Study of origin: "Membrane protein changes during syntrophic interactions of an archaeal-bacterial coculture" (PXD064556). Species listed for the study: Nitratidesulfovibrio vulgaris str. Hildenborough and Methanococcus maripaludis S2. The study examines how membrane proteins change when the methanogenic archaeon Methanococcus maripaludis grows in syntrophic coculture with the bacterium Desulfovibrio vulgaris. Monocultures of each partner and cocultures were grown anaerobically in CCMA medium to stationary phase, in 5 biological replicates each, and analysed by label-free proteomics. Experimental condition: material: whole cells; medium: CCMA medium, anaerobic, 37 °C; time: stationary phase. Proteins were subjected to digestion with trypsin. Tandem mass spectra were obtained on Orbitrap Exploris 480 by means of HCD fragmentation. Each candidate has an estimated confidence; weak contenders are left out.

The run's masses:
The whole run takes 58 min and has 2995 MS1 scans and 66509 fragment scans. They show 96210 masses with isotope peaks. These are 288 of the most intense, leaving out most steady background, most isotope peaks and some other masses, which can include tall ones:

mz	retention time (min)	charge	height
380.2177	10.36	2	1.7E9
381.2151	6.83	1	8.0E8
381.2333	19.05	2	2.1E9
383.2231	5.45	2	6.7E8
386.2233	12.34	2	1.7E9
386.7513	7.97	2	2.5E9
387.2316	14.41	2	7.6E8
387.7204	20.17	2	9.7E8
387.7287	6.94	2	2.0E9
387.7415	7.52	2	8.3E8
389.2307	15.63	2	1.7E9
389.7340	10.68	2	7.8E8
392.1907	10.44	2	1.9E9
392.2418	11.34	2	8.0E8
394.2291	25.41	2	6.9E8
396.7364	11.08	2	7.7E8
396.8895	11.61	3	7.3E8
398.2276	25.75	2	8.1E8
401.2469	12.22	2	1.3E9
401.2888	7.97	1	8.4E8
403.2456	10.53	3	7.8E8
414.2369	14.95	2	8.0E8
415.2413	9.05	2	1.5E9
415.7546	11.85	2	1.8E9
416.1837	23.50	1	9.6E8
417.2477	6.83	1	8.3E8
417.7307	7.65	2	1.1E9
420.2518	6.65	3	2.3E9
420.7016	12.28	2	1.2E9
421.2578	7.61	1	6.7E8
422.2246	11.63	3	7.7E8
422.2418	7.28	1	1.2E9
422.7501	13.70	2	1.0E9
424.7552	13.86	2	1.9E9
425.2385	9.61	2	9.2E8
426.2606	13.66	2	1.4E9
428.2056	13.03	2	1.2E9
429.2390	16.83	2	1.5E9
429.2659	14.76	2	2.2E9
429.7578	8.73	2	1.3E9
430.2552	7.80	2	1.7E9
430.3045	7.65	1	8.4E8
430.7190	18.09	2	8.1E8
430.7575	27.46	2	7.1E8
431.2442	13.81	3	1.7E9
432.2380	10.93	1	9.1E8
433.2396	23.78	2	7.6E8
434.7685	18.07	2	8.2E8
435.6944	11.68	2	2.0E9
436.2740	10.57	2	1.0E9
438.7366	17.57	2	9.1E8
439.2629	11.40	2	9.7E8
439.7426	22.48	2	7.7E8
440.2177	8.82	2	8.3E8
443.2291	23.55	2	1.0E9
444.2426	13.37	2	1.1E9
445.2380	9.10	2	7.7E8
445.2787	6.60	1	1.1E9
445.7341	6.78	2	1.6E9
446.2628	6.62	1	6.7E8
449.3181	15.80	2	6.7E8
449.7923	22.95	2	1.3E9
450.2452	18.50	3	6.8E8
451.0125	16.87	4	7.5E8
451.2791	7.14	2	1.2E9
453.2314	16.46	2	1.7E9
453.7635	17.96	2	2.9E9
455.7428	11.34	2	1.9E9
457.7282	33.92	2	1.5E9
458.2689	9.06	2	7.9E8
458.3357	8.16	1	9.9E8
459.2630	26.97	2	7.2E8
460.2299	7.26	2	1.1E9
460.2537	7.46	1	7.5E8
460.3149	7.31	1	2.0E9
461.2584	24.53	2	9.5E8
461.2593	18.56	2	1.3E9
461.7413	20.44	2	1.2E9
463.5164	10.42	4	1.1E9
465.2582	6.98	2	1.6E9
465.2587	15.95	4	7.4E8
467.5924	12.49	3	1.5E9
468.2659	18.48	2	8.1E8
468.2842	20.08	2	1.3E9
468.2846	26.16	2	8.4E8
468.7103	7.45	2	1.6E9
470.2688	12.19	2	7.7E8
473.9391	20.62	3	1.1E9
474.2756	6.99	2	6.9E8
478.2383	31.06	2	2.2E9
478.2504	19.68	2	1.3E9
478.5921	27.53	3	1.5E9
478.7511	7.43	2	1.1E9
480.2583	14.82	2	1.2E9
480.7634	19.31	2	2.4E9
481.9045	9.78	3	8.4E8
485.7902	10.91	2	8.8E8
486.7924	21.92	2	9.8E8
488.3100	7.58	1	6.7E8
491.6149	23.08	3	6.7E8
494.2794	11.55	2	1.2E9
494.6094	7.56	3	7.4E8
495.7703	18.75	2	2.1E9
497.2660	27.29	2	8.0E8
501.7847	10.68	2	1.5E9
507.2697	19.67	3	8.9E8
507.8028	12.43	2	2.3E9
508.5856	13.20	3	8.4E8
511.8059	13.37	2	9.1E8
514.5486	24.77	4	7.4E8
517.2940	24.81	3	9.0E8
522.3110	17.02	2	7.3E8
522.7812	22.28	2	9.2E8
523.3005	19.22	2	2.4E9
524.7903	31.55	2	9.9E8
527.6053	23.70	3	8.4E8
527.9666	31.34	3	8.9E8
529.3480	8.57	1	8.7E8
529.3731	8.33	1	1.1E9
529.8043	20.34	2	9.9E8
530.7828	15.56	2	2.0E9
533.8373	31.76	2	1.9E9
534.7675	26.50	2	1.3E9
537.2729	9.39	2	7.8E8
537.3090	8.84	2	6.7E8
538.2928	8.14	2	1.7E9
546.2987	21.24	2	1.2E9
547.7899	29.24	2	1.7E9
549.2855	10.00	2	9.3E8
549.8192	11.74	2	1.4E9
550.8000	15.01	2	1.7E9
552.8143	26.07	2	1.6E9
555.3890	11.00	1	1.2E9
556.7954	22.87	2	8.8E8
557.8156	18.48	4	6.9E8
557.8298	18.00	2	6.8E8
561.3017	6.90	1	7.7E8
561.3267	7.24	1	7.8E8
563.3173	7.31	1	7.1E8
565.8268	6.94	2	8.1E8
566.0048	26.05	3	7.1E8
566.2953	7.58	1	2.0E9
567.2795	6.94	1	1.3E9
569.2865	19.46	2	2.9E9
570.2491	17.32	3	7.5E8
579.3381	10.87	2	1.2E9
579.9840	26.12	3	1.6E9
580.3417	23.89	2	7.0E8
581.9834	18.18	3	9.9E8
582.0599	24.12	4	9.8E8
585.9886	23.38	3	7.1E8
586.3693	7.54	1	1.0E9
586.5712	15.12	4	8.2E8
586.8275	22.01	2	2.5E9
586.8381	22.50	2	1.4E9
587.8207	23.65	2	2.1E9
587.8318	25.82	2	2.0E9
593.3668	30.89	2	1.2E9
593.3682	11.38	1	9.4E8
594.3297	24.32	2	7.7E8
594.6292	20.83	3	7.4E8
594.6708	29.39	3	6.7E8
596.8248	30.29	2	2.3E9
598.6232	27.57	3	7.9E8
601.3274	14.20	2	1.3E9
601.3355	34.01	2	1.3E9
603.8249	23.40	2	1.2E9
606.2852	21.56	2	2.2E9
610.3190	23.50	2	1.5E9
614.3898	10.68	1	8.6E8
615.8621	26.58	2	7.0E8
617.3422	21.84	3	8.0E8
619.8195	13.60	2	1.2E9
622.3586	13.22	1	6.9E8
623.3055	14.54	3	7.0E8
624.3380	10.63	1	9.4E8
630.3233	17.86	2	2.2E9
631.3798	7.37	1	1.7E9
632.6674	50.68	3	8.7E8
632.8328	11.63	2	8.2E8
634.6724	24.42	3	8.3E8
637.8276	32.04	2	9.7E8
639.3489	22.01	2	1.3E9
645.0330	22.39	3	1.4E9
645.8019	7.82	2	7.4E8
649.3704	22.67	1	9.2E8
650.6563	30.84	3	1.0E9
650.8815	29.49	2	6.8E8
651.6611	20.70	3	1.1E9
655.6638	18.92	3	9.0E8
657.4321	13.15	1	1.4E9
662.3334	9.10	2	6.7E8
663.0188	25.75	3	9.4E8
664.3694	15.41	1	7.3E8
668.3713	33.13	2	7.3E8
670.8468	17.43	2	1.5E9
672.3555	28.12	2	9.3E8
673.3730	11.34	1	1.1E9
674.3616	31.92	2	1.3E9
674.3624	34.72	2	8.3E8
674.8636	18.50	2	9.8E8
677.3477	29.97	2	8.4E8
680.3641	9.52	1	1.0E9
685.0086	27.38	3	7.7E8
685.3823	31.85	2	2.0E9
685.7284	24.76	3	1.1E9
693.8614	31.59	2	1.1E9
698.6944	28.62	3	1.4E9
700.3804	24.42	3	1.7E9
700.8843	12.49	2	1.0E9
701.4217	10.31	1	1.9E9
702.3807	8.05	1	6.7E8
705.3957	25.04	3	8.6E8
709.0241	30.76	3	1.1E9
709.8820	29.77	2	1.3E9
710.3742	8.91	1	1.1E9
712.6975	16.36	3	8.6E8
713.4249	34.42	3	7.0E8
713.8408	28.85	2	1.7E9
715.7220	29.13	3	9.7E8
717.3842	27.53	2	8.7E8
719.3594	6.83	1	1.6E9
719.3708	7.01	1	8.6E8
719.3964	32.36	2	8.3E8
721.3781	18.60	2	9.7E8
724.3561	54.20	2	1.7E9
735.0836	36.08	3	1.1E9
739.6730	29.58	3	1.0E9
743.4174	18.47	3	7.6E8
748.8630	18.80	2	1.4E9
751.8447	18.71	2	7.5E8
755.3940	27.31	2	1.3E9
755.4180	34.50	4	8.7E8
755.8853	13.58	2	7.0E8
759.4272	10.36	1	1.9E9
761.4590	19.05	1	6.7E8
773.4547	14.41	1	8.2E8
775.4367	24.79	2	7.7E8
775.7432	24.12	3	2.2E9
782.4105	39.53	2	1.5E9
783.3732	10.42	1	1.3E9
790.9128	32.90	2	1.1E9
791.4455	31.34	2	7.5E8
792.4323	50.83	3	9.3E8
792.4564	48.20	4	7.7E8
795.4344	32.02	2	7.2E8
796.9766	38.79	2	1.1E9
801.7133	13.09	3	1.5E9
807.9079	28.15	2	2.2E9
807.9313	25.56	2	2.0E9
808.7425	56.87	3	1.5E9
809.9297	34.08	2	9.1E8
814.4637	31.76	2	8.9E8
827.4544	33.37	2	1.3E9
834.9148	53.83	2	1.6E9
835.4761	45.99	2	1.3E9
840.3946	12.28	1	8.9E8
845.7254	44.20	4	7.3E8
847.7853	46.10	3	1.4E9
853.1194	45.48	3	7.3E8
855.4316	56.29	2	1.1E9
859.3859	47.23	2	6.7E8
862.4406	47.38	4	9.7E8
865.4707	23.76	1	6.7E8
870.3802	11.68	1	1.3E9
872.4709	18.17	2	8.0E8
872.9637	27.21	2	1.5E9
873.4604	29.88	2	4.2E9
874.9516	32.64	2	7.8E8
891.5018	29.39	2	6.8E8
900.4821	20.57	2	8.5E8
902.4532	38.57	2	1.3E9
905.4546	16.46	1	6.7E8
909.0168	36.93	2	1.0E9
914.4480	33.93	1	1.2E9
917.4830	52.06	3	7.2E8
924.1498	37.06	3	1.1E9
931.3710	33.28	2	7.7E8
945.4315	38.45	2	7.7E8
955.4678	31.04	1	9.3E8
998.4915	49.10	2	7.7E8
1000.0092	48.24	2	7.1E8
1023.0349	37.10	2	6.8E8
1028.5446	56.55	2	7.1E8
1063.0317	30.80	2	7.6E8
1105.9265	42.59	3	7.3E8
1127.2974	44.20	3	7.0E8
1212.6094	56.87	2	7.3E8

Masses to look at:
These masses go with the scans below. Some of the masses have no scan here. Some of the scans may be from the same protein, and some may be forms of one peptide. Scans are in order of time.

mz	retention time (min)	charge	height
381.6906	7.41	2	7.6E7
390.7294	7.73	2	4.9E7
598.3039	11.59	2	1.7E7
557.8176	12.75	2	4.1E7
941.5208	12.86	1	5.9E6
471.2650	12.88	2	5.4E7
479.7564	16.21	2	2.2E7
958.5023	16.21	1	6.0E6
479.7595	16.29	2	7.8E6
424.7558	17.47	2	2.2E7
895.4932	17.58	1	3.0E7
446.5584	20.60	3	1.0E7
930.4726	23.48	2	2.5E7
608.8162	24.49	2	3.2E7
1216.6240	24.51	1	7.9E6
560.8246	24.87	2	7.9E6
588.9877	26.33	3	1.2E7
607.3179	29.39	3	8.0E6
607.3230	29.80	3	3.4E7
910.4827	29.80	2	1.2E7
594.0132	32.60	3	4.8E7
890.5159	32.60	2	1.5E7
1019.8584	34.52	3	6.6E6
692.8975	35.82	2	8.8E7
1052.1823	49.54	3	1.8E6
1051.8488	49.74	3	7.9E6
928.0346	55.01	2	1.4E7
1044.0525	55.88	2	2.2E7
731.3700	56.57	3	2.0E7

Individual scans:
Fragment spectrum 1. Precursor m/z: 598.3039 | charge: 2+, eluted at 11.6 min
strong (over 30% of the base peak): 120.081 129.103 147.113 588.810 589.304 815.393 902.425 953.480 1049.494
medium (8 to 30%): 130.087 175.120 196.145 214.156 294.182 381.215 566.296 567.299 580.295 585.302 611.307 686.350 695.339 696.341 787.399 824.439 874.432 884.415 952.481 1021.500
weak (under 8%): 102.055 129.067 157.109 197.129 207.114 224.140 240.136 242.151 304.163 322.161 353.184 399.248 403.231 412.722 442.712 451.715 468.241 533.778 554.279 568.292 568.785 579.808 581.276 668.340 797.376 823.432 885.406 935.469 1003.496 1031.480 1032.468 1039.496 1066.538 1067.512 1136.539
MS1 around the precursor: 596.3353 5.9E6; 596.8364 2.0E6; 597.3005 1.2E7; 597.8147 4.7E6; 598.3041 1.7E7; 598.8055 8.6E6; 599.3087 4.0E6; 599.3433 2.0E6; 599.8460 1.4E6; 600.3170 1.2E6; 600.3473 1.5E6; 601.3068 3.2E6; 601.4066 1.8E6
Assignments: y1 = 147.113, y2 = 294.182, y3 = 381.215, y5 = 611.307, y7 = 797.376, y9 = 1039.496, b5 = 585.302, b6 = 686.350, b7 = 815.393, b8 = 902.425, b8²⁺ = 451.715, b9 = 1049.494, y1-H2O = 129.103, y1-NH3 = 130.087, b6-H2O = 668.340, b8-H2O = 884.415, b8-NH3 = 885.406, b8-H2O²⁺ = 442.712, b9-H2O = 1031.480, b9-NH3 = 1032.468, a7 = 787.399, a8 = 874.432, a9 = 1021.500, prec-H2O²⁺ = 589.304, Imm-E = 102.055, Imm-F = 120.081
Candidate peptides:
#1 RLEGETESFK 99%

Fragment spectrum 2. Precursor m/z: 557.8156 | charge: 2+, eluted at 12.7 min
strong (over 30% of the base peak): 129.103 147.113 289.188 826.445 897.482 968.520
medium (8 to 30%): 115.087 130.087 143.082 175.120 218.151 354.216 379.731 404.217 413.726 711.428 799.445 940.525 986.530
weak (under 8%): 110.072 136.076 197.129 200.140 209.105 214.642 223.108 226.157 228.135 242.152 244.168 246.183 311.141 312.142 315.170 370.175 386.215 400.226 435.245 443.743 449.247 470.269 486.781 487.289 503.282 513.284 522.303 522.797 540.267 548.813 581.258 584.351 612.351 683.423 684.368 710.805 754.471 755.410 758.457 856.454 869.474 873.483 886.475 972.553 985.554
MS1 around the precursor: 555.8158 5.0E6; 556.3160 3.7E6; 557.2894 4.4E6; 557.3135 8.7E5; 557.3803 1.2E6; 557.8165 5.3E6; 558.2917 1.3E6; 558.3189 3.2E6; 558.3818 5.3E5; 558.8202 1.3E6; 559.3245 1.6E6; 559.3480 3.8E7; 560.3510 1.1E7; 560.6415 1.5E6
Assignments: y1 = 147.113, y2 = 218.151, y3 = 289.188, y4 = 404.217, y5 = 503.282, y7 = 758.457, y7²⁺ = 379.731, y8 = 873.483, y9 = 972.553, y9²⁺ = 486.781, y10²⁺ = 522.303, b2 = 143.082, b3 = 242.152, b5 = 513.284, b6 = 612.351, b8 = 826.445, b8²⁺ = 413.726, b9 = 897.482, b9²⁺ = 449.247, b10 = 968.520, y1-H2O = 129.103, y1-NH3 = 130.087, y2-H2O = 200.140, y8-NH3 = 856.454, a2 = 115.087, a6 = 584.351, a10 = 940.525, prec-H2O²⁺ = 548.813
Candidate peptides:
#1 AAVDRVVDAAK 99%

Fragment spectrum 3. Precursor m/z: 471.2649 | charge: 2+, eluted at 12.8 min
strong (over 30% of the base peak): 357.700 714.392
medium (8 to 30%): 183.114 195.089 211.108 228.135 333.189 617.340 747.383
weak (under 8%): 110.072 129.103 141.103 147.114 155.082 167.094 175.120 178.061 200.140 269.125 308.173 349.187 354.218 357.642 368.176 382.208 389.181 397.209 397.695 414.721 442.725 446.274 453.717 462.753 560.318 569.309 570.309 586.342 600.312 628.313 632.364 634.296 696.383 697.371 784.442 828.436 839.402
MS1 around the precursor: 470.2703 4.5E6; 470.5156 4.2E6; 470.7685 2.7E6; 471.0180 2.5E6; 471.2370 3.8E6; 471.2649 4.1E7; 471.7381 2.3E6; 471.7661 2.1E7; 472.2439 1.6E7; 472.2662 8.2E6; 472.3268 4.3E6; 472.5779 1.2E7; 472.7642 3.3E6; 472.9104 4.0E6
Assignments: y1 = 175.120, y3 = 333.189, y4 = 446.274, y5 = 560.318, y6 = 617.340, y7 = 714.392, y7²⁺ = 357.700, y8 = 828.436, y8²⁺ = 414.721, b2 = 228.135, b4 = 382.208, y6-NH3 = 600.312, y7-H2O = 696.383, y7-NH3 = 697.371, y7-NH3²⁺ = 349.187, b2-NH3 = 211.108, a2 = 200.140, a4 = 354.218, prec-NH3²⁺ = 462.753, internal-PG = 155.082, internal-NPG = 269.125
Candidate peptides:
#1 INPGNIGTR 99%

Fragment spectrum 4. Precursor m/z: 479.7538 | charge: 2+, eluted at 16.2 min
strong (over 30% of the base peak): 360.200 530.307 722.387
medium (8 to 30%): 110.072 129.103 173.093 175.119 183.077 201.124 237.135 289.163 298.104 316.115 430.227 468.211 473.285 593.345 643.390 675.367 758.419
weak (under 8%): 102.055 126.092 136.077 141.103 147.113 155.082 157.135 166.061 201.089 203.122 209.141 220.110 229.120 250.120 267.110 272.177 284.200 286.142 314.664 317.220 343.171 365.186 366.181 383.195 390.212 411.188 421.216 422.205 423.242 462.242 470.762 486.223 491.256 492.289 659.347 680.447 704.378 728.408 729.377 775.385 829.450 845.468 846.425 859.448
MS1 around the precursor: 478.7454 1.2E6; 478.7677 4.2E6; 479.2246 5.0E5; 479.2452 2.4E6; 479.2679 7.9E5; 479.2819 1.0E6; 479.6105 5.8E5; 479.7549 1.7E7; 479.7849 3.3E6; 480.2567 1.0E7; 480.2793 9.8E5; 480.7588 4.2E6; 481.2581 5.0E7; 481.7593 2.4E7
Assignments: y1 = 175.119, y3 = 289.163, y4 = 360.200, y5 = 473.285, y6 = 530.307, y7 = 643.390, y8 = 758.419, y9 = 829.450, b2 = 201.089, b3 = 316.115, b5 = 486.223, y4-NH3 = 343.171, b2-H2O = 183.077, b3-H2O = 298.104, b4-H2O = 411.188, b5-H2O = 468.211, a1 = 102.055, a2 = 173.093, internal-DL-CO = 201.124, internal-DL = 229.120, internal-LGI = 284.200, internal-DLG = 286.142
Candidate peptides:
#1 EADLGIAGGR 99%

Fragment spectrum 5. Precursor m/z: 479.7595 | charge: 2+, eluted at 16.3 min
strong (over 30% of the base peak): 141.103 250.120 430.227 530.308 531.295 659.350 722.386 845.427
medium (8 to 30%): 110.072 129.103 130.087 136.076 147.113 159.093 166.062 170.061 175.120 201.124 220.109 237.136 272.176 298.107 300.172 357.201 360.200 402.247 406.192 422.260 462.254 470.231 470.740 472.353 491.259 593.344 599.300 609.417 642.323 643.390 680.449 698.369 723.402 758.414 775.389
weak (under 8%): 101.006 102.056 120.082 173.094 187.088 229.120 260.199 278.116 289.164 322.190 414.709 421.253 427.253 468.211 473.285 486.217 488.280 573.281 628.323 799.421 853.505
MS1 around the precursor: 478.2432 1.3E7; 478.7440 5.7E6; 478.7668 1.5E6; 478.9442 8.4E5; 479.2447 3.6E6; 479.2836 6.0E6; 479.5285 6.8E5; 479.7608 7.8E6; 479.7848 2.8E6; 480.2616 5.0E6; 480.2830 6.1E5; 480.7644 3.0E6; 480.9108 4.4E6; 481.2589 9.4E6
Same precursor as scan 4 and at about the same time. The peaks in common include scan 4's b5, y1, y3, y4, y5, y6, y7 and y8.
Assignments: y1 = 175.120, y3 = 289.164, y4 = 360.200, y5 = 473.285, y6 = 530.308, y7 = 643.390, y8 = 758.414, b5 = 486.217, b6 = 599.300, b3-H2O = 298.107, b5-H2O = 468.211, a1 = 102.056, a2 = 173.094, prec-H2O²⁺ = 470.740
Candidate peptides:
#1 EADLGIAGGR 90%

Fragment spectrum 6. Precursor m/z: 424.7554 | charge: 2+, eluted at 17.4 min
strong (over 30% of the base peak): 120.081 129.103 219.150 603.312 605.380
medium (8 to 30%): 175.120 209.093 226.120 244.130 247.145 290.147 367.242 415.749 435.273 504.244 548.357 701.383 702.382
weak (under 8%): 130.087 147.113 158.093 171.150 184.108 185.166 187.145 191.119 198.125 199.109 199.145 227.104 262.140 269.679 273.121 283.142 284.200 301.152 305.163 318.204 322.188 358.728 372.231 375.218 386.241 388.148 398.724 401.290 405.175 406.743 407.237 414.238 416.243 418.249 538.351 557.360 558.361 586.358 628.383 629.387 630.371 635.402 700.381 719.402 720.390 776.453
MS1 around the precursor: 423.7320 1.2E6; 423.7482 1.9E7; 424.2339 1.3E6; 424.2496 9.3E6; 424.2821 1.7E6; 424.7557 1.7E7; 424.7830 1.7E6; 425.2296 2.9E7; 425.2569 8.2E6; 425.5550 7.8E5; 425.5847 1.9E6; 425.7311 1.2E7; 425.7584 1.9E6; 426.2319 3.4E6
Assignments: y1 = 175.120, y2 = 322.188, y3 = 435.273, y4 = 548.357, y5 = 605.380, y6²⁺ = 367.242, b2 = 244.130, b3 = 301.152, b4 = 414.238, y1-NH3 = 158.093, y2-NH3 = 305.163, y3-NH3 = 418.249, y6-NH3²⁺ = 358.728, b2-H2O = 226.120, b2-NH3 = 227.104, b3-H2O = 283.142, b4-NH3²⁺ = 199.109, a4 = 386.241, prec-H2O²⁺ = 415.749, prec-NH3²⁺ = 416.243, internal-GII = 284.200, Imm-F = 120.081
Candidate peptides:
#1 DKGIIFR 99%
Looks chimeric with: FVVVDDR (2+), giving b2 = 247.145, y2 = 290.147, y3 = 405.175, y4 = 504.244, y5 = 603.312, y6 = 702.382

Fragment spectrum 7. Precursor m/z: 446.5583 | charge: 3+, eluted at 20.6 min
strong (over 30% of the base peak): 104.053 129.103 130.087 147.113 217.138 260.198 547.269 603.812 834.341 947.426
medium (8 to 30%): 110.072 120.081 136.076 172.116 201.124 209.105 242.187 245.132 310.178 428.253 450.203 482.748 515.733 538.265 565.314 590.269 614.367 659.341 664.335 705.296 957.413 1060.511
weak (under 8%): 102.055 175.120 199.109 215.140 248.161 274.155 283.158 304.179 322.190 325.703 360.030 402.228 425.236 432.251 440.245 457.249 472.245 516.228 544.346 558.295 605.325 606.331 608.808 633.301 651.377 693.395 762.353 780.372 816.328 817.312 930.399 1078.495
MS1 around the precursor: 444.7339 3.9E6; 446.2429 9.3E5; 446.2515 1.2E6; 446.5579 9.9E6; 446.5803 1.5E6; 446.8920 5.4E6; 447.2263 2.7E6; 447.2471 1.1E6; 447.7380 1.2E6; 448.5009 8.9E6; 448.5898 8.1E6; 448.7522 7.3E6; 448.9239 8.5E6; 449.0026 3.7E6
Assignments: y1 = 147.113, y2 = 260.198, y4 = 432.251, y7²⁺ = 425.236, y8²⁺ = 482.748, y9²⁺ = 547.269, y10²⁺ = 603.812, b2 = 245.132, y1-H2O = 129.103, y1-NH3 = 130.087, y2-H2O = 242.187, y9-H2O²⁺ = 538.265, a2 = 217.138, Imm-E = 102.055, Imm-M = 104.053, Imm-F = 120.081
Candidate peptides:
#1 MLEDRNFGDIK 99%
Looks chimeric with: HAIKDLTTFYK (3+), giving b2 = 209.105, y2 = 310.178, b3 = 322.190, y3 = 457.249, y4 = 558.295, b5 = 565.314, y5 = 659.341

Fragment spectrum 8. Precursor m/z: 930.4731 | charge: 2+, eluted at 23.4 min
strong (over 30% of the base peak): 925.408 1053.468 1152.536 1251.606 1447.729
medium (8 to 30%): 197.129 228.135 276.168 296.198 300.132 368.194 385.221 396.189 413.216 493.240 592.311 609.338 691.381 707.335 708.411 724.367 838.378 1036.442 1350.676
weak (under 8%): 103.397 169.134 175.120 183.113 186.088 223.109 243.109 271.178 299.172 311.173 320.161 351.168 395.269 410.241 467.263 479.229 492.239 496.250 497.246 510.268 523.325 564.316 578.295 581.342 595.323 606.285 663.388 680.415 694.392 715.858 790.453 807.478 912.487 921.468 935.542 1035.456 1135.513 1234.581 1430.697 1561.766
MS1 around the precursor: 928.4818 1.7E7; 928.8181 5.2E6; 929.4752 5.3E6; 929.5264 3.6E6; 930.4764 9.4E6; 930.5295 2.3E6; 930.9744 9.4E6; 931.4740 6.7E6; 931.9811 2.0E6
Assignments: y1 = 175.120, y2 = 276.168, y4 = 492.239, y5 = 606.285, y6 = 707.335, y7 = 838.378, y8 = 925.408, y9 = 1053.468, y10 = 1152.536, y11 = 1251.606, y12 = 1350.676, y13 = 1447.729, y13²⁺ = 724.367, y14 = 1561.766, b3 = 228.135, b4 = 299.172, b5 = 413.216, b6 = 510.268, b7 = 609.338, b8 = 708.411, b9 = 807.478, b10 = 935.542, y9-H2O = 1035.456, y9-NH3 = 1036.442, y10-NH3 = 1135.513, y11-NH3 = 1234.581, y13-NH3 = 1430.697, y13-NH3²⁺ = 715.858, b5-NH3 = 396.189, b6-NH3 = 493.240, b7-NH3 = 592.311, b8-NH3 = 691.381, b9-NH3 = 790.453, a4 = 271.178, a5 = 385.221, a7 = 581.342, a8 = 680.415, prec-H2O²⁺ = 921.468, internal-PV-CO = 169.134, internal-AN = 186.088, internal-PV = 197.129, internal-GAN = 243.109, internal-PVV = 296.198, internal-GGAN = 300.132, internal-NPV = 311.173, internal-PVVV = 395.269, internal-NPVV = 410.241, internal-PVVVQ = 523.325
Candidate peptides:
#1 IGGANPVVVQSMTNTDTR 99%

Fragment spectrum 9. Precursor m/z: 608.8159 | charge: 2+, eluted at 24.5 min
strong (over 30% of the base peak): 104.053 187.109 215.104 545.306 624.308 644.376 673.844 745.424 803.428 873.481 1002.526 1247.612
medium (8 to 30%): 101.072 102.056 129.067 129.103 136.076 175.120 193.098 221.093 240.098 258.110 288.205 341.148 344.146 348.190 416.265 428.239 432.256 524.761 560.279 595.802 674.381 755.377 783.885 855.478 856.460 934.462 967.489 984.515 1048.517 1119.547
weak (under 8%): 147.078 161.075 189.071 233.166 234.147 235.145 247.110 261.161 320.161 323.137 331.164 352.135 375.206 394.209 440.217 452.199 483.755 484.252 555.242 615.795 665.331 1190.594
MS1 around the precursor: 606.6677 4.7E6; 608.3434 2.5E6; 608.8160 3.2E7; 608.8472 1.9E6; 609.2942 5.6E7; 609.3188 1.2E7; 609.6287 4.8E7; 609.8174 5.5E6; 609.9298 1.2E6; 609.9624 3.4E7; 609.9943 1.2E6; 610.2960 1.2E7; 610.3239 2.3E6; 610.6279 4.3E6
Assignments: y1 = 175.120, y2 = 288.205, y3 = 416.265, y4 = 545.306, y5 = 644.376, y6 = 745.424, y7 = 873.481, y8 = 1002.526, b2 = 215.104, b3 = 344.146, y7-H2O = 855.478, y7-NH3 = 856.460, y7-H2O²⁺ = 428.239, y8-H2O = 984.515, b5-H2O = 555.242, a2 = 187.109, internal-EQ-H2O = 240.098, internal-EQ = 258.110, Imm-Q = 101.072, Imm-E = 102.056
Candidate peptides:
#1 DVEQTVEQIR 99%
Looks chimeric with: AGMGYVGAANMEELREK (3+), giving b2 = 129.067, y3 = 432.256, y6 = 803.428, y8 = 1048.517, y9 = 1119.547, y10 = 1190.594, y11 = 1247.612

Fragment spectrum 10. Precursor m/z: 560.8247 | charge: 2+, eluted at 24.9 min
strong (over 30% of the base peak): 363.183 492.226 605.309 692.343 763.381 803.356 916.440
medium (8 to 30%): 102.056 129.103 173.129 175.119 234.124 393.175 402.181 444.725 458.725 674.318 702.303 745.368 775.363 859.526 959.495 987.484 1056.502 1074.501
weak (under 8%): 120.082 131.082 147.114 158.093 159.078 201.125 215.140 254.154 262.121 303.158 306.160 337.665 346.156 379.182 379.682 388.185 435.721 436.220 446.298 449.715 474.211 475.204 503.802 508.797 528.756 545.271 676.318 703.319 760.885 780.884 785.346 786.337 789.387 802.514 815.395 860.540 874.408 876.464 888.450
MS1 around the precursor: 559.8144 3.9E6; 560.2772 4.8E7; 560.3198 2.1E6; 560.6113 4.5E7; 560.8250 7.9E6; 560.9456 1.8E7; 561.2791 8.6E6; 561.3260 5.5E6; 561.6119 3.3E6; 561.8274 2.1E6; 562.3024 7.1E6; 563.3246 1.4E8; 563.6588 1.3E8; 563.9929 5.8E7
Assignments: y1 = 147.114, y4 = 446.298, y7 = 802.514, y8 = 859.526, y9²⁺ = 503.802, b2 = 262.121, y1-H2O = 129.103, a2 = 234.124, Imm-F = 120.082
Candidate peptides:
#1 NFGDIKVSLK 90%
Looks chimeric with: TGTREEELASLEGMR (3+), giving b2 = 159.078, y1 = 175.119, y2 = 306.160, y3 = 363.183, y4 = 492.226, b5 = 545.271, y5 = 605.309, b6 = 674.318, y6 = 692.343, y7 = 763.381, b7 = 803.356, y8 = 876.464, b8 = 916.440, b9 = 987.484

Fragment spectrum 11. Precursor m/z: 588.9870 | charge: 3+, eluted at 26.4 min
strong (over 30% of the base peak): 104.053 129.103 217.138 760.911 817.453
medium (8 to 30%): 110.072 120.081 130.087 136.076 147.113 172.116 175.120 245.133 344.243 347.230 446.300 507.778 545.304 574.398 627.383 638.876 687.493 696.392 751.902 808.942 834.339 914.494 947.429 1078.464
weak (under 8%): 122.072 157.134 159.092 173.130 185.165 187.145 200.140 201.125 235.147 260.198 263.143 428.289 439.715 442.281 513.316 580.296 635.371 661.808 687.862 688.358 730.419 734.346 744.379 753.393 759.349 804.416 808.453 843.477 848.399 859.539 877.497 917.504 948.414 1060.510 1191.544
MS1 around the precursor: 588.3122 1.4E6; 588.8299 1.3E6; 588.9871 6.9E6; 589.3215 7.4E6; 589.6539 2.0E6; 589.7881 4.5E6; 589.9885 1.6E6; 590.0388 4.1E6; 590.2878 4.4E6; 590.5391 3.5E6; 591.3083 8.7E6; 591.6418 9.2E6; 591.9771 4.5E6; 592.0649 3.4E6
Compared with scan 7, the neutral mass is about 427.29 Da heavier. Shared peaks include scan 7's b2, y1 and y2. Shifted by that mass, divided by the ion's charge: that scan's y7²⁺ to 638.876 (y11²⁺ here), y8²⁺ to 696.392 (y12²⁺ here), y9²⁺ to 760.911 (y13²⁺ here), y10²⁺ to 817.453 (y14²⁺ here).
Assignments: y1 = 147.113, y2 = 260.198, y3 = 347.230, y4 = 446.300, y5 = 574.398, y6²⁺ = 344.243, y11²⁺ = 638.876, y12²⁺ = 696.392, y13²⁺ = 760.911, y14²⁺ = 817.453, y14³⁺ = 545.304, b2 = 245.133, b6 = 759.349, b9 = 1078.464, b10 = 1191.544, y1-H2O = 129.103, y1-NH3 = 130.087, y4-H2O = 428.289, y13-H2O²⁺ = 751.902, y14-H2O²⁺ = 808.453, y14-NH3²⁺ = 808.942, b13-H2O²⁺ = 744.379, a2 = 217.138, internal-SL-CO = 173.130, internal-SL = 201.125, Imm-M = 104.053, Imm-F = 120.081
Candidate peptides:
#1 MLEDRNFGDIKVSLK 99%

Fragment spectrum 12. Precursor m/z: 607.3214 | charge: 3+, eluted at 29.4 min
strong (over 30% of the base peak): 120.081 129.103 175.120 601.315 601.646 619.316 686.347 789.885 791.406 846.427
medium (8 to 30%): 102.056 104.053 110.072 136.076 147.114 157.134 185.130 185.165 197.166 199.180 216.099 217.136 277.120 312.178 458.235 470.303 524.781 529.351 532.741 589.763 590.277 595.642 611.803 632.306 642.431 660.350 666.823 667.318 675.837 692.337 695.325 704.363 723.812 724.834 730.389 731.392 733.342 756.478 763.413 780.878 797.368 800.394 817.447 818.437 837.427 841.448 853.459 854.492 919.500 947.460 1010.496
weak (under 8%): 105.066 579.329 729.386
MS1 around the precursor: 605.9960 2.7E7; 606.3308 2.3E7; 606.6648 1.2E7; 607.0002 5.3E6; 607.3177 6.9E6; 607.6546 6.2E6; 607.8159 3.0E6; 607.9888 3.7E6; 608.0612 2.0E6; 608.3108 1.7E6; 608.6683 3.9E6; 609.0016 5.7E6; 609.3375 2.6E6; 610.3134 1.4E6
Assignments: y1 = 175.120, y2 = 312.178, y11²⁺ = 660.350, b2 = 216.099, prec-H2O³⁺ = 601.315, prec-NH3³⁺ = 601.646, Imm-H = 110.072, Imm-F = 120.081
Candidate peptides:
#1 SQVSVPLVADIHFDHR 60%
#2 anything else 40%
Looks chimeric with: TERGEINFMIPGEHIEATVER (4+), giving b6 = 686.347, y6 = 704.363, b7 = 800.394, y7 = 817.447, b8 = 947.460

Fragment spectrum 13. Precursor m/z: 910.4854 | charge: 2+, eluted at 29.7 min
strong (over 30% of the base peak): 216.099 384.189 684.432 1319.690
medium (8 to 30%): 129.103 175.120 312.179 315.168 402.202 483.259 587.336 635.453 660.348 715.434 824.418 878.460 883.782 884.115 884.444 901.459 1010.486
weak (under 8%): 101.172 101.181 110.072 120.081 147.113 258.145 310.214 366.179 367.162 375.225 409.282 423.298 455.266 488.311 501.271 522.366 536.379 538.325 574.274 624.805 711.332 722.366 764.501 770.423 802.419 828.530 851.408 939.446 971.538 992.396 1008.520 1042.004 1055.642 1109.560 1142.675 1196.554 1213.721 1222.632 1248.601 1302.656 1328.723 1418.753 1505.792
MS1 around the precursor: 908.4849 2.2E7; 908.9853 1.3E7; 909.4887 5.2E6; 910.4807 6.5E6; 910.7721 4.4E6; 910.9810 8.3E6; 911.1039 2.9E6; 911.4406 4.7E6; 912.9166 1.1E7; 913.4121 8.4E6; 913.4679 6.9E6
Assignments: y1 = 175.120, y2 = 312.179, y4 = 574.274, y5 = 711.332, y6 = 824.418, y7 = 939.446, y8 = 1010.486, y9 = 1109.560, y10 = 1222.632, y11 = 1319.690, y11²⁺ = 660.348, y12 = 1418.753, y13 = 1505.792, b2 = 216.099, b3 = 315.168, b4 = 402.202, b5 = 501.271, y11-NH3 = 1302.656, b4-H2O = 384.189, b5-H2O = 483.259, internal-VPL = 310.214, internal-DIH = 366.179, internal-VPLV = 409.282, Imm-H = 110.072, Imm-F = 120.081
Candidate peptides:
#1 SQVSVPLVADIHFDHR 99%

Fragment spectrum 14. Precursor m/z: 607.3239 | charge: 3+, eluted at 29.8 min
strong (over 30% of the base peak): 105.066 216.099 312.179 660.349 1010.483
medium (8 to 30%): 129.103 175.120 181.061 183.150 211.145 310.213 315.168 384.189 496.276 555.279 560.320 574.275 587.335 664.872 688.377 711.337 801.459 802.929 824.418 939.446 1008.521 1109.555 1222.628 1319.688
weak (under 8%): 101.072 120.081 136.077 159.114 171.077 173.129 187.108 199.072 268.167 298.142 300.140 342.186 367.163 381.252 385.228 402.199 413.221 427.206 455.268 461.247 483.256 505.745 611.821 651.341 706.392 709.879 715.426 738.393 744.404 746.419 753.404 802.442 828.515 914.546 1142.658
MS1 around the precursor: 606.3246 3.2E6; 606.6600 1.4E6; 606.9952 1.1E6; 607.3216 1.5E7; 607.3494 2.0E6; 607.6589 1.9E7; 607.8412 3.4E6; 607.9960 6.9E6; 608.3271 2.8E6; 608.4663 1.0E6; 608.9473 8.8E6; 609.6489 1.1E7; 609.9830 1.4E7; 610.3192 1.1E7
Same neutral mass as scan 13, at another charge and at about the same time. Recurring here: that scan's y5, y6, y7, y8, y9, y10, y11 and y11²⁺.
Assignments: y1 = 175.120, y2 = 312.179, y3 = 427.206, y4 = 574.275, y5 = 711.337, y6 = 824.418, y7 = 939.446, y8 = 1010.483, y8²⁺ = 505.745, y9 = 1109.555, y9²⁺ = 555.279, y10 = 1222.628, y10²⁺ = 611.821, y11 = 1319.688, y11²⁺ = 660.349, y12²⁺ = 709.879, y13²⁺ = 753.404, y14²⁺ = 802.929, b2 = 216.099, b3 = 315.168, b4 = 402.199, y11-H2O²⁺ = 651.341, b2-NH3 = 199.072, b3-NH3 = 298.142, b4-H2O = 384.189, b5-H2O = 483.256, b13-H2O²⁺ = 688.377, internal-VS-CO = 159.114, internal-PL-CO = 183.150, internal-VS = 187.108, internal-PL = 211.145, internal-VPL = 310.213, internal-PLVA = 381.252, internal-PLVAD = 496.276, Imm-Q = 101.072, Imm-F = 120.081
Candidate peptides:
#1 SQVSVPLVADIHFDHR 99%

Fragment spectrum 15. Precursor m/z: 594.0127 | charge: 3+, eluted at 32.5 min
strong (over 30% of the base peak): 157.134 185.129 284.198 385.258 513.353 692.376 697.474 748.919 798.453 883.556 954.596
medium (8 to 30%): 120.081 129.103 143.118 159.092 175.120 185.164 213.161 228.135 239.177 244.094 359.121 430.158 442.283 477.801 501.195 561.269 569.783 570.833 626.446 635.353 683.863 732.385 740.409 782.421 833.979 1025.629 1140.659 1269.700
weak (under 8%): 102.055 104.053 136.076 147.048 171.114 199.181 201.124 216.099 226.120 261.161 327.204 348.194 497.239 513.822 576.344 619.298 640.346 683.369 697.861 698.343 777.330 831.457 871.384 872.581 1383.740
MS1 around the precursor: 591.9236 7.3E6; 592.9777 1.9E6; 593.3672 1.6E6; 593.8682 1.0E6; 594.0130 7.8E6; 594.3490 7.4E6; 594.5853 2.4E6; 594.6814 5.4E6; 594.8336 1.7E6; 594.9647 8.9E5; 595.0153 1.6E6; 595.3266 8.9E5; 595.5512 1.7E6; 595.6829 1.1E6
Assignments: y1 = 175.120, y3 = 385.258, y4 = 513.353, y6 = 697.474, y7 = 883.556, y7²⁺ = 442.283, y8 = 954.596, y8²⁺ = 477.801, y9 = 1025.629, y10 = 1140.659, y10²⁺ = 570.833, y11 = 1269.700, y11²⁺ = 635.353, y12 = 1383.740, y12²⁺ = 692.376, y13²⁺ = 748.919, y14²⁺ = 798.453, y15²⁺ = 833.979, b2 = 185.129, b3 = 284.198, y12-H2O²⁺ = 683.369, y12-NH3²⁺ = 683.863, y13-NH3²⁺ = 740.409, a2 = 157.134, internal-AV-CO = 143.118, internal-AV = 171.114, internal-VL-CO = 185.164, internal-VL = 213.161, internal-NE-CO = 216.099, internal-LN = 228.135, internal-NE = 244.094, internal-VLN = 327.204, internal-NED = 359.121, internal-NEDA = 430.158, Imm-E = 102.055, Imm-W = 159.092
Candidate peptides:
#1 LAVLNEDAAWAIKPIR 99%

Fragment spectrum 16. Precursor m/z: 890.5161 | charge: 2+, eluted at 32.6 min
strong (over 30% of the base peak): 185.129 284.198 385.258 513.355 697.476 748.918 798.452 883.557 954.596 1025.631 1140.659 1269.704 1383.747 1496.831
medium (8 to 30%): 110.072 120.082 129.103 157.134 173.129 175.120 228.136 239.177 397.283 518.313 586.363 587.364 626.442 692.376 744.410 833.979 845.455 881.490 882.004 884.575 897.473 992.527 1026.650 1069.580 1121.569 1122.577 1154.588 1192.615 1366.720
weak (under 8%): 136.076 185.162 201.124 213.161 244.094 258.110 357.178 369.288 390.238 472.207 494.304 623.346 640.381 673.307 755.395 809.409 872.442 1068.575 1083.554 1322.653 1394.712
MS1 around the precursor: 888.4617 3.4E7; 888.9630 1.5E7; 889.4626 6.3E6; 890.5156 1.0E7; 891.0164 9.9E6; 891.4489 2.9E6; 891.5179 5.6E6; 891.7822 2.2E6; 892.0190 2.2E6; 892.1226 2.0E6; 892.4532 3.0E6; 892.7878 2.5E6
The same neutral mass as scan 15, in a different charge state and at about the same time. Recurring here: that scan's y9, y10, y11, y12, y12²⁺, y13²⁺, y14²⁺ and y15²⁺.
Assignments: y1 = 175.120, y3 = 385.258, y4 = 513.355, y5 = 626.442, y6 = 697.476, y7 = 883.557, y8 = 954.596, y9 = 1025.631, y10 = 1140.659, y11 = 1269.704, y12 = 1383.747, y12²⁺ = 692.376, y13 = 1496.831, y13²⁺ = 748.918, y14²⁺ = 798.452, y15²⁺ = 833.979, b2 = 185.129, b3 = 284.198, b4 = 397.283, b7 = 755.395, b9 = 897.473, b10 = 1083.554, b11 = 1154.588, y12-NH3 = 1366.720, b5-NH3 = 494.304, b6-NH3 = 623.346, b8-NH3 = 809.409, a2 = 157.134, a4 = 369.288, prec-NH3²⁺ = 882.004, internal-VL = 213.161, internal-LN = 228.136, internal-NE = 244.094, internal-DAA = 258.110, internal-LNE = 357.178, internal-LNED = 472.207
Candidate peptides:
#1 LAVLNEDAAWAIKPIR 99%
Looks chimeric with: SLEQEAEFTPEPFVR (2+), giving b2 = 201.124, y4 = 518.313, y6 = 744.410, y7 = 845.455, y8 = 992.527, y9 = 1121.569

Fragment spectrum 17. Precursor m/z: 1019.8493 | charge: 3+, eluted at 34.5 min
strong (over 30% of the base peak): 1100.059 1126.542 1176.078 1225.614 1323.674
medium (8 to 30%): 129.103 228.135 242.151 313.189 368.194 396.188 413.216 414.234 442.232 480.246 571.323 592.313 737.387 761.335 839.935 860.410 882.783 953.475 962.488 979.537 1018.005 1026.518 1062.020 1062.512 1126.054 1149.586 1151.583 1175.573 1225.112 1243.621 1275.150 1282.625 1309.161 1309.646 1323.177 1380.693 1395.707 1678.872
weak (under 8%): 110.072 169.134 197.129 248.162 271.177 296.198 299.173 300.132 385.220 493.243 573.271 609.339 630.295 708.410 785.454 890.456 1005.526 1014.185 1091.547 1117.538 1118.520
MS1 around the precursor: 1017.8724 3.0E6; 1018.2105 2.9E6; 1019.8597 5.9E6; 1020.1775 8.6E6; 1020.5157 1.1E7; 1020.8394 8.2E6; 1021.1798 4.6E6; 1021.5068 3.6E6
Against scan 8, the neutral mass is about 1197.59 Da heavier. Recurring here: that scan's b3, b4, b5, b7 and b8. Shifted by that mass, divided by the ion's charge: scan 8's y13²⁺ to 1323.177 (y23²⁺ here).
Assignments: y12²⁺ = 737.387, y18²⁺ = 1062.020, y19²⁺ = 1126.054, y20²⁺ = 1175.573, y21²⁺ = 1225.112, y23²⁺ = 1323.177, b3 = 228.135, b4 = 299.173, b5 = 413.216, b7 = 609.339, b8 = 708.410, y2-NH3 = 271.177, y19-NH3²⁺ = 1117.538, b5-NH3 = 396.188, b6-NH3 = 493.243, b7-NH3 = 592.313, a5 = 385.220, prec-NH3³⁺ = 1014.185, internal-PVV = 296.198, internal-GGAN = 300.132, internal-VVQS = 414.234, y20²⁺ M+1 = 1176.078, y21²⁺ M+1 = 1225.614
Candidate peptides:
#1 IGGANPVVVQSMTNTDTRDVEQTVEQIR 90%

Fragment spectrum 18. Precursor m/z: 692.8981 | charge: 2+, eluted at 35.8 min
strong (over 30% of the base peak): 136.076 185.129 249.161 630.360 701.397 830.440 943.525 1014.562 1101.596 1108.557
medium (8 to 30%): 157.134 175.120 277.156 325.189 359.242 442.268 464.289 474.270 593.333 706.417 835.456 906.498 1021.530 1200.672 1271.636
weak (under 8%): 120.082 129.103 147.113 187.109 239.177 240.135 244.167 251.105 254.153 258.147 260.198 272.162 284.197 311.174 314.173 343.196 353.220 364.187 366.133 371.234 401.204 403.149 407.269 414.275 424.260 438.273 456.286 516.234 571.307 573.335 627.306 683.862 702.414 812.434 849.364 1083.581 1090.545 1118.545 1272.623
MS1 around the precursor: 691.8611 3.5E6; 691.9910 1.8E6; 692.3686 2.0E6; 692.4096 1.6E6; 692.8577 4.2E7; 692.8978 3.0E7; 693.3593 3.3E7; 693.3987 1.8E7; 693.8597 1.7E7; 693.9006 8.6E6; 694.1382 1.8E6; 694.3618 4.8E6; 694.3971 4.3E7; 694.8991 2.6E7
Assignments: y1 = 175.120, y3 = 359.242, y4 = 474.270, y5 = 573.335, y6 = 630.360, y7 = 701.397, y8 = 830.440, y9 = 943.525, y10 = 1014.562, y11 = 1101.596, y12 = 1200.672, b2 = 185.129, b3 = 284.197, b4 = 371.234, b5 = 442.268, y8-H2O = 812.434, y11-H2O = 1083.581, b4-H2O = 353.220, b5-H2O = 424.260, a2 = 157.134, a5 = 414.275, internal-VS = 187.109, internal-AVS-H2O = 240.135, internal-SAL-H2O = 254.153, internal-AVS = 258.147, internal-SAL = 272.162, internal-ALE = 314.173, internal-SALE = 401.204
Candidate peptides:
#1 LAVSALEAGVDALR 99%
Looks chimeric with: LYSDAEIEGFLK (2+), giving y1 = 147.113, y2 = 260.198, b2 = 277.156, b3 = 364.187, y3 = 407.269, y4 = 464.289, y5 = 593.333, y6 = 706.417, y7 = 835.456, y8 = 906.498, y9 = 1021.530, y10 = 1108.557

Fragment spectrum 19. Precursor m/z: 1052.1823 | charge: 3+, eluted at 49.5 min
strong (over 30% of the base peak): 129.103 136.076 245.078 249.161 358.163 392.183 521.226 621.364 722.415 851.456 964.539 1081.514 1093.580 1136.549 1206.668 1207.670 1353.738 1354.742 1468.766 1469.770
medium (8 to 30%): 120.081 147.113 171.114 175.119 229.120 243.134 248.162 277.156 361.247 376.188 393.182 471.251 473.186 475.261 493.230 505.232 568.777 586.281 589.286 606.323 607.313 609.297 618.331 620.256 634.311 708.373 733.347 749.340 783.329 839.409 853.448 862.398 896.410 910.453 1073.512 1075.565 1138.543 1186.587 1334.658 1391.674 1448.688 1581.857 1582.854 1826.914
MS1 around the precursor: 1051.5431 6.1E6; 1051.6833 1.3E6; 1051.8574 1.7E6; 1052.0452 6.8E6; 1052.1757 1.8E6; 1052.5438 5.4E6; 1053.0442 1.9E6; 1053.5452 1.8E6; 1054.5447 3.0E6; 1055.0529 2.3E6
Assignments: y1 = 175.119, y5 = 609.297, y6 = 708.373, y7 = 839.409, y8 = 910.453, y10 = 1136.549, y10²⁺ = 568.777, y12 = 1334.658, y13 = 1391.674, y14 = 1448.688, b2 = 171.114, b5 = 471.251, b11 = 1073.512, b12 = 1186.587, Imm-F = 120.081, Imm-Y = 136.076
Candidate peptides:
#1 IGVNSGSLETDLIDQYGGPTPEAMVESAFR via the M+1 peak 90%

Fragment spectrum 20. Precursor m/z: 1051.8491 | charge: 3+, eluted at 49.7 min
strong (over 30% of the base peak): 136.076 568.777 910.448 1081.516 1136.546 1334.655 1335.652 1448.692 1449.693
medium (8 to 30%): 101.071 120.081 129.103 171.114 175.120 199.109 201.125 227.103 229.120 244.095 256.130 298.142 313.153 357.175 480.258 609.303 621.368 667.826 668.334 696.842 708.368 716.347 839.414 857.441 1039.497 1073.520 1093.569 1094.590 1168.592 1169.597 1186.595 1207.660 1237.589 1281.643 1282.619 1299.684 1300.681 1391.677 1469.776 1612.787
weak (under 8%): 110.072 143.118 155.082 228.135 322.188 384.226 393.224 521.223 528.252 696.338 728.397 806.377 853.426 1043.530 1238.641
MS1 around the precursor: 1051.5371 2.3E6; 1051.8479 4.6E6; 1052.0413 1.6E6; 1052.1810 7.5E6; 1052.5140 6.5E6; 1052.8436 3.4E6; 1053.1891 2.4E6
Assignments: y1 = 175.120, y2 = 322.188, y3 = 393.224, y4 = 480.258, y5 = 609.303, y6 = 708.368, y7 = 839.414, y8 = 910.448, y9 = 1039.497, y10 = 1136.546, y10²⁺ = 568.777, y11 = 1237.589, y12 = 1334.655, y12²⁺ = 667.826, y13 = 1391.677, y13²⁺ = 696.338, y14 = 1448.692, y15²⁺ = 806.377, b2 = 171.114, b4 = 384.226, b8 = 728.397, b9 = 857.441, b11 = 1073.520, b12 = 1186.595, b13 = 1299.684, b12-H2O = 1168.592, a2 = 143.118, internal-GP = 155.082, internal-PT = 199.109, internal-SL = 201.125, internal-PE = 227.103, internal-DL = 229.120, internal-DQ = 244.095, internal-GPT = 256.130, internal-PEA = 298.142, internal-GGPT = 313.153, internal-IDQ = 357.175, internal-PEAMV = 528.252, Imm-Q = 101.071, Imm-F = 120.081, Imm-Y = 136.076, y13²⁺ M+1 = 696.842, b12-H2O M+1 = 1169.597, b13 M+1 = 1300.681, y12 M+1 = 1335.652, y14 M+1 = 1449.693
Candidate peptides:
#1 IGVNSGSLETDLIDQYGGPTPEAMVESAFR 99%

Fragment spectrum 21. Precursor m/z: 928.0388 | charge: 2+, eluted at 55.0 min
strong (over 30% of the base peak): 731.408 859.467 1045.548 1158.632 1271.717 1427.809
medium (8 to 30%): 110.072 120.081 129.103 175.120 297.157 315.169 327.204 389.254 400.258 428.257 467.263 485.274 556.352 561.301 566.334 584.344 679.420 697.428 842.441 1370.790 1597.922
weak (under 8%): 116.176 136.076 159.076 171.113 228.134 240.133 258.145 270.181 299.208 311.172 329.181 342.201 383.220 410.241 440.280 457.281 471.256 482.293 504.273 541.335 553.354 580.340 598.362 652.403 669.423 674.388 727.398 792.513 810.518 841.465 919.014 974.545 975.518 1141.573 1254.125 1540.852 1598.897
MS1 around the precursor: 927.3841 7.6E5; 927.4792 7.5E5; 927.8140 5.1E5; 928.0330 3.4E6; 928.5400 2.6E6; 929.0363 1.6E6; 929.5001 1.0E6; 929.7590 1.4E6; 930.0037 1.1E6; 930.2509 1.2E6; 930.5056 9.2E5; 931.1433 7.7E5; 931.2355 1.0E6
Assignments: y1 = 175.120, y3 = 389.254, y5 = 561.301, y6 = 674.388, y7 = 731.408, y8 = 859.467, y9 = 1045.548, y10 = 1158.632, y11 = 1271.717, y12 = 1370.790, y13 = 1427.809, y15 = 1597.922, b2 = 159.076, b3 = 258.145, b4 = 315.169, b5 = 428.257, b6 = 485.274, b7 = 584.344, b8 = 697.428, b9 = 810.518, y8-H2O = 841.465, y8-NH3 = 842.441, b3-H2O = 240.133, b4-H2O = 297.157, b5-H2O = 410.241, b6-H2O = 467.263, b7-H2O = 566.334, b8-H2O = 679.420, a5 = 400.258, a6 = 457.281, a7 = 556.352, prec-H2O²⁺ = 919.014, internal-AV = 171.113, internal-AVG = 228.134, internal-VGL = 270.181, internal-VGLG = 327.204
Candidate peptides:
#1 SAVGLGVLLWQGIGDTLR 90%

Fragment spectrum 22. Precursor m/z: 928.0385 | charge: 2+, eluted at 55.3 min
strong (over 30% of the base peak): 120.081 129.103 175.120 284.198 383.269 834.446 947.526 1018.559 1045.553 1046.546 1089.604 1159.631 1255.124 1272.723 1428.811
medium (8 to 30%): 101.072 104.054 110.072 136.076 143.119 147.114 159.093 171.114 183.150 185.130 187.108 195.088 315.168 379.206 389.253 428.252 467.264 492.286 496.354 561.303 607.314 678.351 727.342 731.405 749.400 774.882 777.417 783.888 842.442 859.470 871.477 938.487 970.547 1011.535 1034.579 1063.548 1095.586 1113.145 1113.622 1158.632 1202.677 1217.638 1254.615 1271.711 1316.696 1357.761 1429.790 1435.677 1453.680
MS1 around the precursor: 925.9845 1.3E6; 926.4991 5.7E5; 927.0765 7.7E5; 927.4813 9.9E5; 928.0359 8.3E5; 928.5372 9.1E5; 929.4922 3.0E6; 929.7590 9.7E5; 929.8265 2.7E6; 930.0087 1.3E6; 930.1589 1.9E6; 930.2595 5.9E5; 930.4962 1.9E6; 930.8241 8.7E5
Same precursor as scan 21 and at about the same time. The peaks in common include scan 21's y1, y3, y5, y7, y8, y9, y10 and y11.
Assignments: y1 = 175.120, y3 = 389.253, y5 = 561.303, y7 = 731.405, y8 = 859.470, y9 = 1045.553, y10 = 1158.632, y11 = 1271.711, b4 = 315.168, b5 = 428.252, y8-NH3 = 842.442, b6-H2O = 467.264, Imm-Q = 101.072, Imm-W = 159.093
Candidate peptides:
#1 SAVGLGVLLWQGIGDTLR 90%

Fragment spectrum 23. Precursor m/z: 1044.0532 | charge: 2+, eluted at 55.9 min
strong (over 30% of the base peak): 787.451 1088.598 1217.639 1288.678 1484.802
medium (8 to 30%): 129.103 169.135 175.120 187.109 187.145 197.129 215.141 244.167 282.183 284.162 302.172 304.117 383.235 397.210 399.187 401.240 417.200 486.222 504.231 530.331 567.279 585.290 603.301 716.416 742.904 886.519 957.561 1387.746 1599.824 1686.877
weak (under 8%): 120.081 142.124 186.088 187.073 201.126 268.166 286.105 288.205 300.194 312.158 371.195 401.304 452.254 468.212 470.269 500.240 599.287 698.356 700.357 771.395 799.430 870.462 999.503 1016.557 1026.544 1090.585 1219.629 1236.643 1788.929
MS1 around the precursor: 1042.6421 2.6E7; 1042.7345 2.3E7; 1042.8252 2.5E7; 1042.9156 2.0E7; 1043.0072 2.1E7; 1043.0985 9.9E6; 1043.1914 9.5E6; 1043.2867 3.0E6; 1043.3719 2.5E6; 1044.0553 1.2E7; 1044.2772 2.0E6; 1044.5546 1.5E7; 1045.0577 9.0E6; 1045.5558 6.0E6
Assignments: y1 = 175.120, y2 = 288.205, y4 = 530.331, y5 = 716.416, y6 = 787.451, y7 = 886.519, y8 = 957.561, y9 = 1088.598, y10 = 1217.639, y11 = 1288.678, y12 = 1387.746, y13 = 1484.802, y13²⁺ = 742.904, y14 = 1599.824, y15 = 1686.877, b2 = 187.109, b3 = 300.194, b4 = 401.240, b6 = 603.301, b7 = 700.357, b8 = 799.430, b9 = 870.462, b10 = 999.503, b3-H2O = 282.183, b4-H2O = 383.235, b5-H2O = 470.269, b6-H2O = 585.290, internal-PV-CO = 169.135, internal-LT-CO = 187.145, internal-PV = 197.129, internal-SL = 201.126, internal-LT = 215.141, internal-PVA = 268.166, internal-SLT-H2O = 284.162, internal-TSD-H2O = 286.105, internal-SLT = 302.172, internal-TSD = 304.117, internal-DPV = 312.158, internal-PVAE = 397.210, internal-SDPV = 399.187, internal-LTSD = 417.200, internal-PVAEMA = 599.287
Candidate peptides:
#1 VSLTSDPVAEMAVAWEILR 99%

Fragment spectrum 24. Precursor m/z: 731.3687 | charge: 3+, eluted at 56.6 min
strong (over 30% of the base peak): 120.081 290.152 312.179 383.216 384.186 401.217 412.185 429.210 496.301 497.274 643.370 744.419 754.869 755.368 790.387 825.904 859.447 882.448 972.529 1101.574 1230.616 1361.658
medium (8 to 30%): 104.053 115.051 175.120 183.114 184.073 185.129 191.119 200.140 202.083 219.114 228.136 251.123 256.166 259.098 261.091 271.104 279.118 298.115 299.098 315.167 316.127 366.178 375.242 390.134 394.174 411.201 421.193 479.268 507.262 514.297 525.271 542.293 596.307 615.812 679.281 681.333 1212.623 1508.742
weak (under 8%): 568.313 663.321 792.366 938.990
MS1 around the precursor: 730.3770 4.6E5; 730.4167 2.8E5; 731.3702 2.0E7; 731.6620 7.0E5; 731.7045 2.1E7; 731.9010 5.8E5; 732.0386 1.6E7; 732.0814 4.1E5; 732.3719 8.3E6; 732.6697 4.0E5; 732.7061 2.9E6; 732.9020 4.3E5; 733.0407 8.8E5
Assignments: y1 = 175.120, y2 = 312.179, y3 = 383.216, y4 = 496.301, y5 = 643.370, y6 = 744.419, y7 = 859.447, y8 = 972.529, y9 = 1101.574, y10 = 1230.616, y10²⁺ = 615.812, y11 = 1361.658, y11²⁺ = 681.333, y12²⁺ = 754.869, y13²⁺ = 790.387, y14²⁺ = 825.904, y15²⁺ = 882.448, y16²⁺ = 938.990, b2 = 115.051, b3 = 202.083, b4 = 316.127, b5 = 429.210, b6 = 542.293, b3-H2O = 184.073, b4-H2O = 298.115, b4-NH3 = 299.098, b5-H2O = 411.201, b5-NH3 = 412.185, b6-NH3 = 525.271, b7-NH3 = 596.307, a5 = 401.217, a6 = 514.297, internal-LA = 185.129, internal-AF-CO = 191.119, internal-NL-CO = 200.140, internal-AF = 219.114, internal-NL = 228.136, internal-FM-CO = 251.123, internal-LAA = 256.166, internal-ME = 261.091, internal-FM = 279.118, internal-AAF = 290.152, internal-SNL = 315.167, internal-MEE = 390.134, internal-AAFM = 421.193, Imm-M = 104.053, Imm-F = 120.081, y12²⁺ M+1 = 755.368
Candidate peptides:
#1 GGSNLLAAFMEELDTFLAHR 99%

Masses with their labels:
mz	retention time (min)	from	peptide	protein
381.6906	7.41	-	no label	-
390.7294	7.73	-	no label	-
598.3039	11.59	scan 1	RLEGETESFK	ispG
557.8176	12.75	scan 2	AAVDRVVDAAK	ispG
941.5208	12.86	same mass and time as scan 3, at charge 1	INPGNIGTR	ispG
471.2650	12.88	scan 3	INPGNIGTR	ispG
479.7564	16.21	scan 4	EADLGIAGGR	ispG
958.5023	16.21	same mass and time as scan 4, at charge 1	EADLGIAGGR	ispG
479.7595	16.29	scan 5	EADLGIAGGR	ispG
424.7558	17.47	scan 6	DKGIIFR	ispG
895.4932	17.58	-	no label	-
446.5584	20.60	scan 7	MLEDRNFGDIK	ispG
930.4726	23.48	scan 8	IGGANPVVVQSMTNTDTR	ispG
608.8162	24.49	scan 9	DVEQTVEQIR	ispG
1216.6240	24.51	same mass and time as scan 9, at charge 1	DVEQTVEQIR	ispG
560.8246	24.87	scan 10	NFGDIKVSLK	ispG
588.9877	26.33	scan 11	MLEDRNFGDIKVSLK	ispG
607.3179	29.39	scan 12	SQVSVPLVADIHFDHR (uncertain)	ispG, if the peptide is right
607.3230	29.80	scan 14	SQVSVPLVADIHFDHR	ispG
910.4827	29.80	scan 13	SQVSVPLVADIHFDHR	ispG
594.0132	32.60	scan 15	LAVLNEDAAWAIKPIR	ispG
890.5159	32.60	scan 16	LAVLNEDAAWAIKPIR	ispG
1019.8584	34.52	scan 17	IGGANPVVVQSMTNTDTRDVEQTVEQIR	ispG
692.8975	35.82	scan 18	LAVSALEAGVDALR	ispG
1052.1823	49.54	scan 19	IGVNSGSLETDLIDQYGGPTPEAMVESAFR via the M+1 peak	ispG
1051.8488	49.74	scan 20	IGVNSGSLETDLIDQYGGPTPEAMVESAFR	ispG
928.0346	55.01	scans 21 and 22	SAVGLGVLLWQGIGDTLR	ispG
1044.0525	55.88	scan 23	VSLTSDPVAEMAVAWEILR	ispG
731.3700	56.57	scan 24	GGSNLLAAFMEELDTFLAHR	ispG

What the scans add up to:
- Scans 1, 2, 3, 4, 5, 6, 7, 8, 9, 10, 11, 13, 14, 15, 16, 17, 18, 19, 20, 21, 22, 23 and 24: 18 peptides of 4-hydroxy-3-methylbut-2-en-1-yl diphosphate synthase (flavodoxin) (ispG, Q72CD9, Nitratidesulfovibrio vulgaris). These scans cover residues 41-68, 80-145, 153-182, 186-200, 239-275, 309-318, 334-350 and 360-379 of its 386 residues. Scan 12 may belong here too.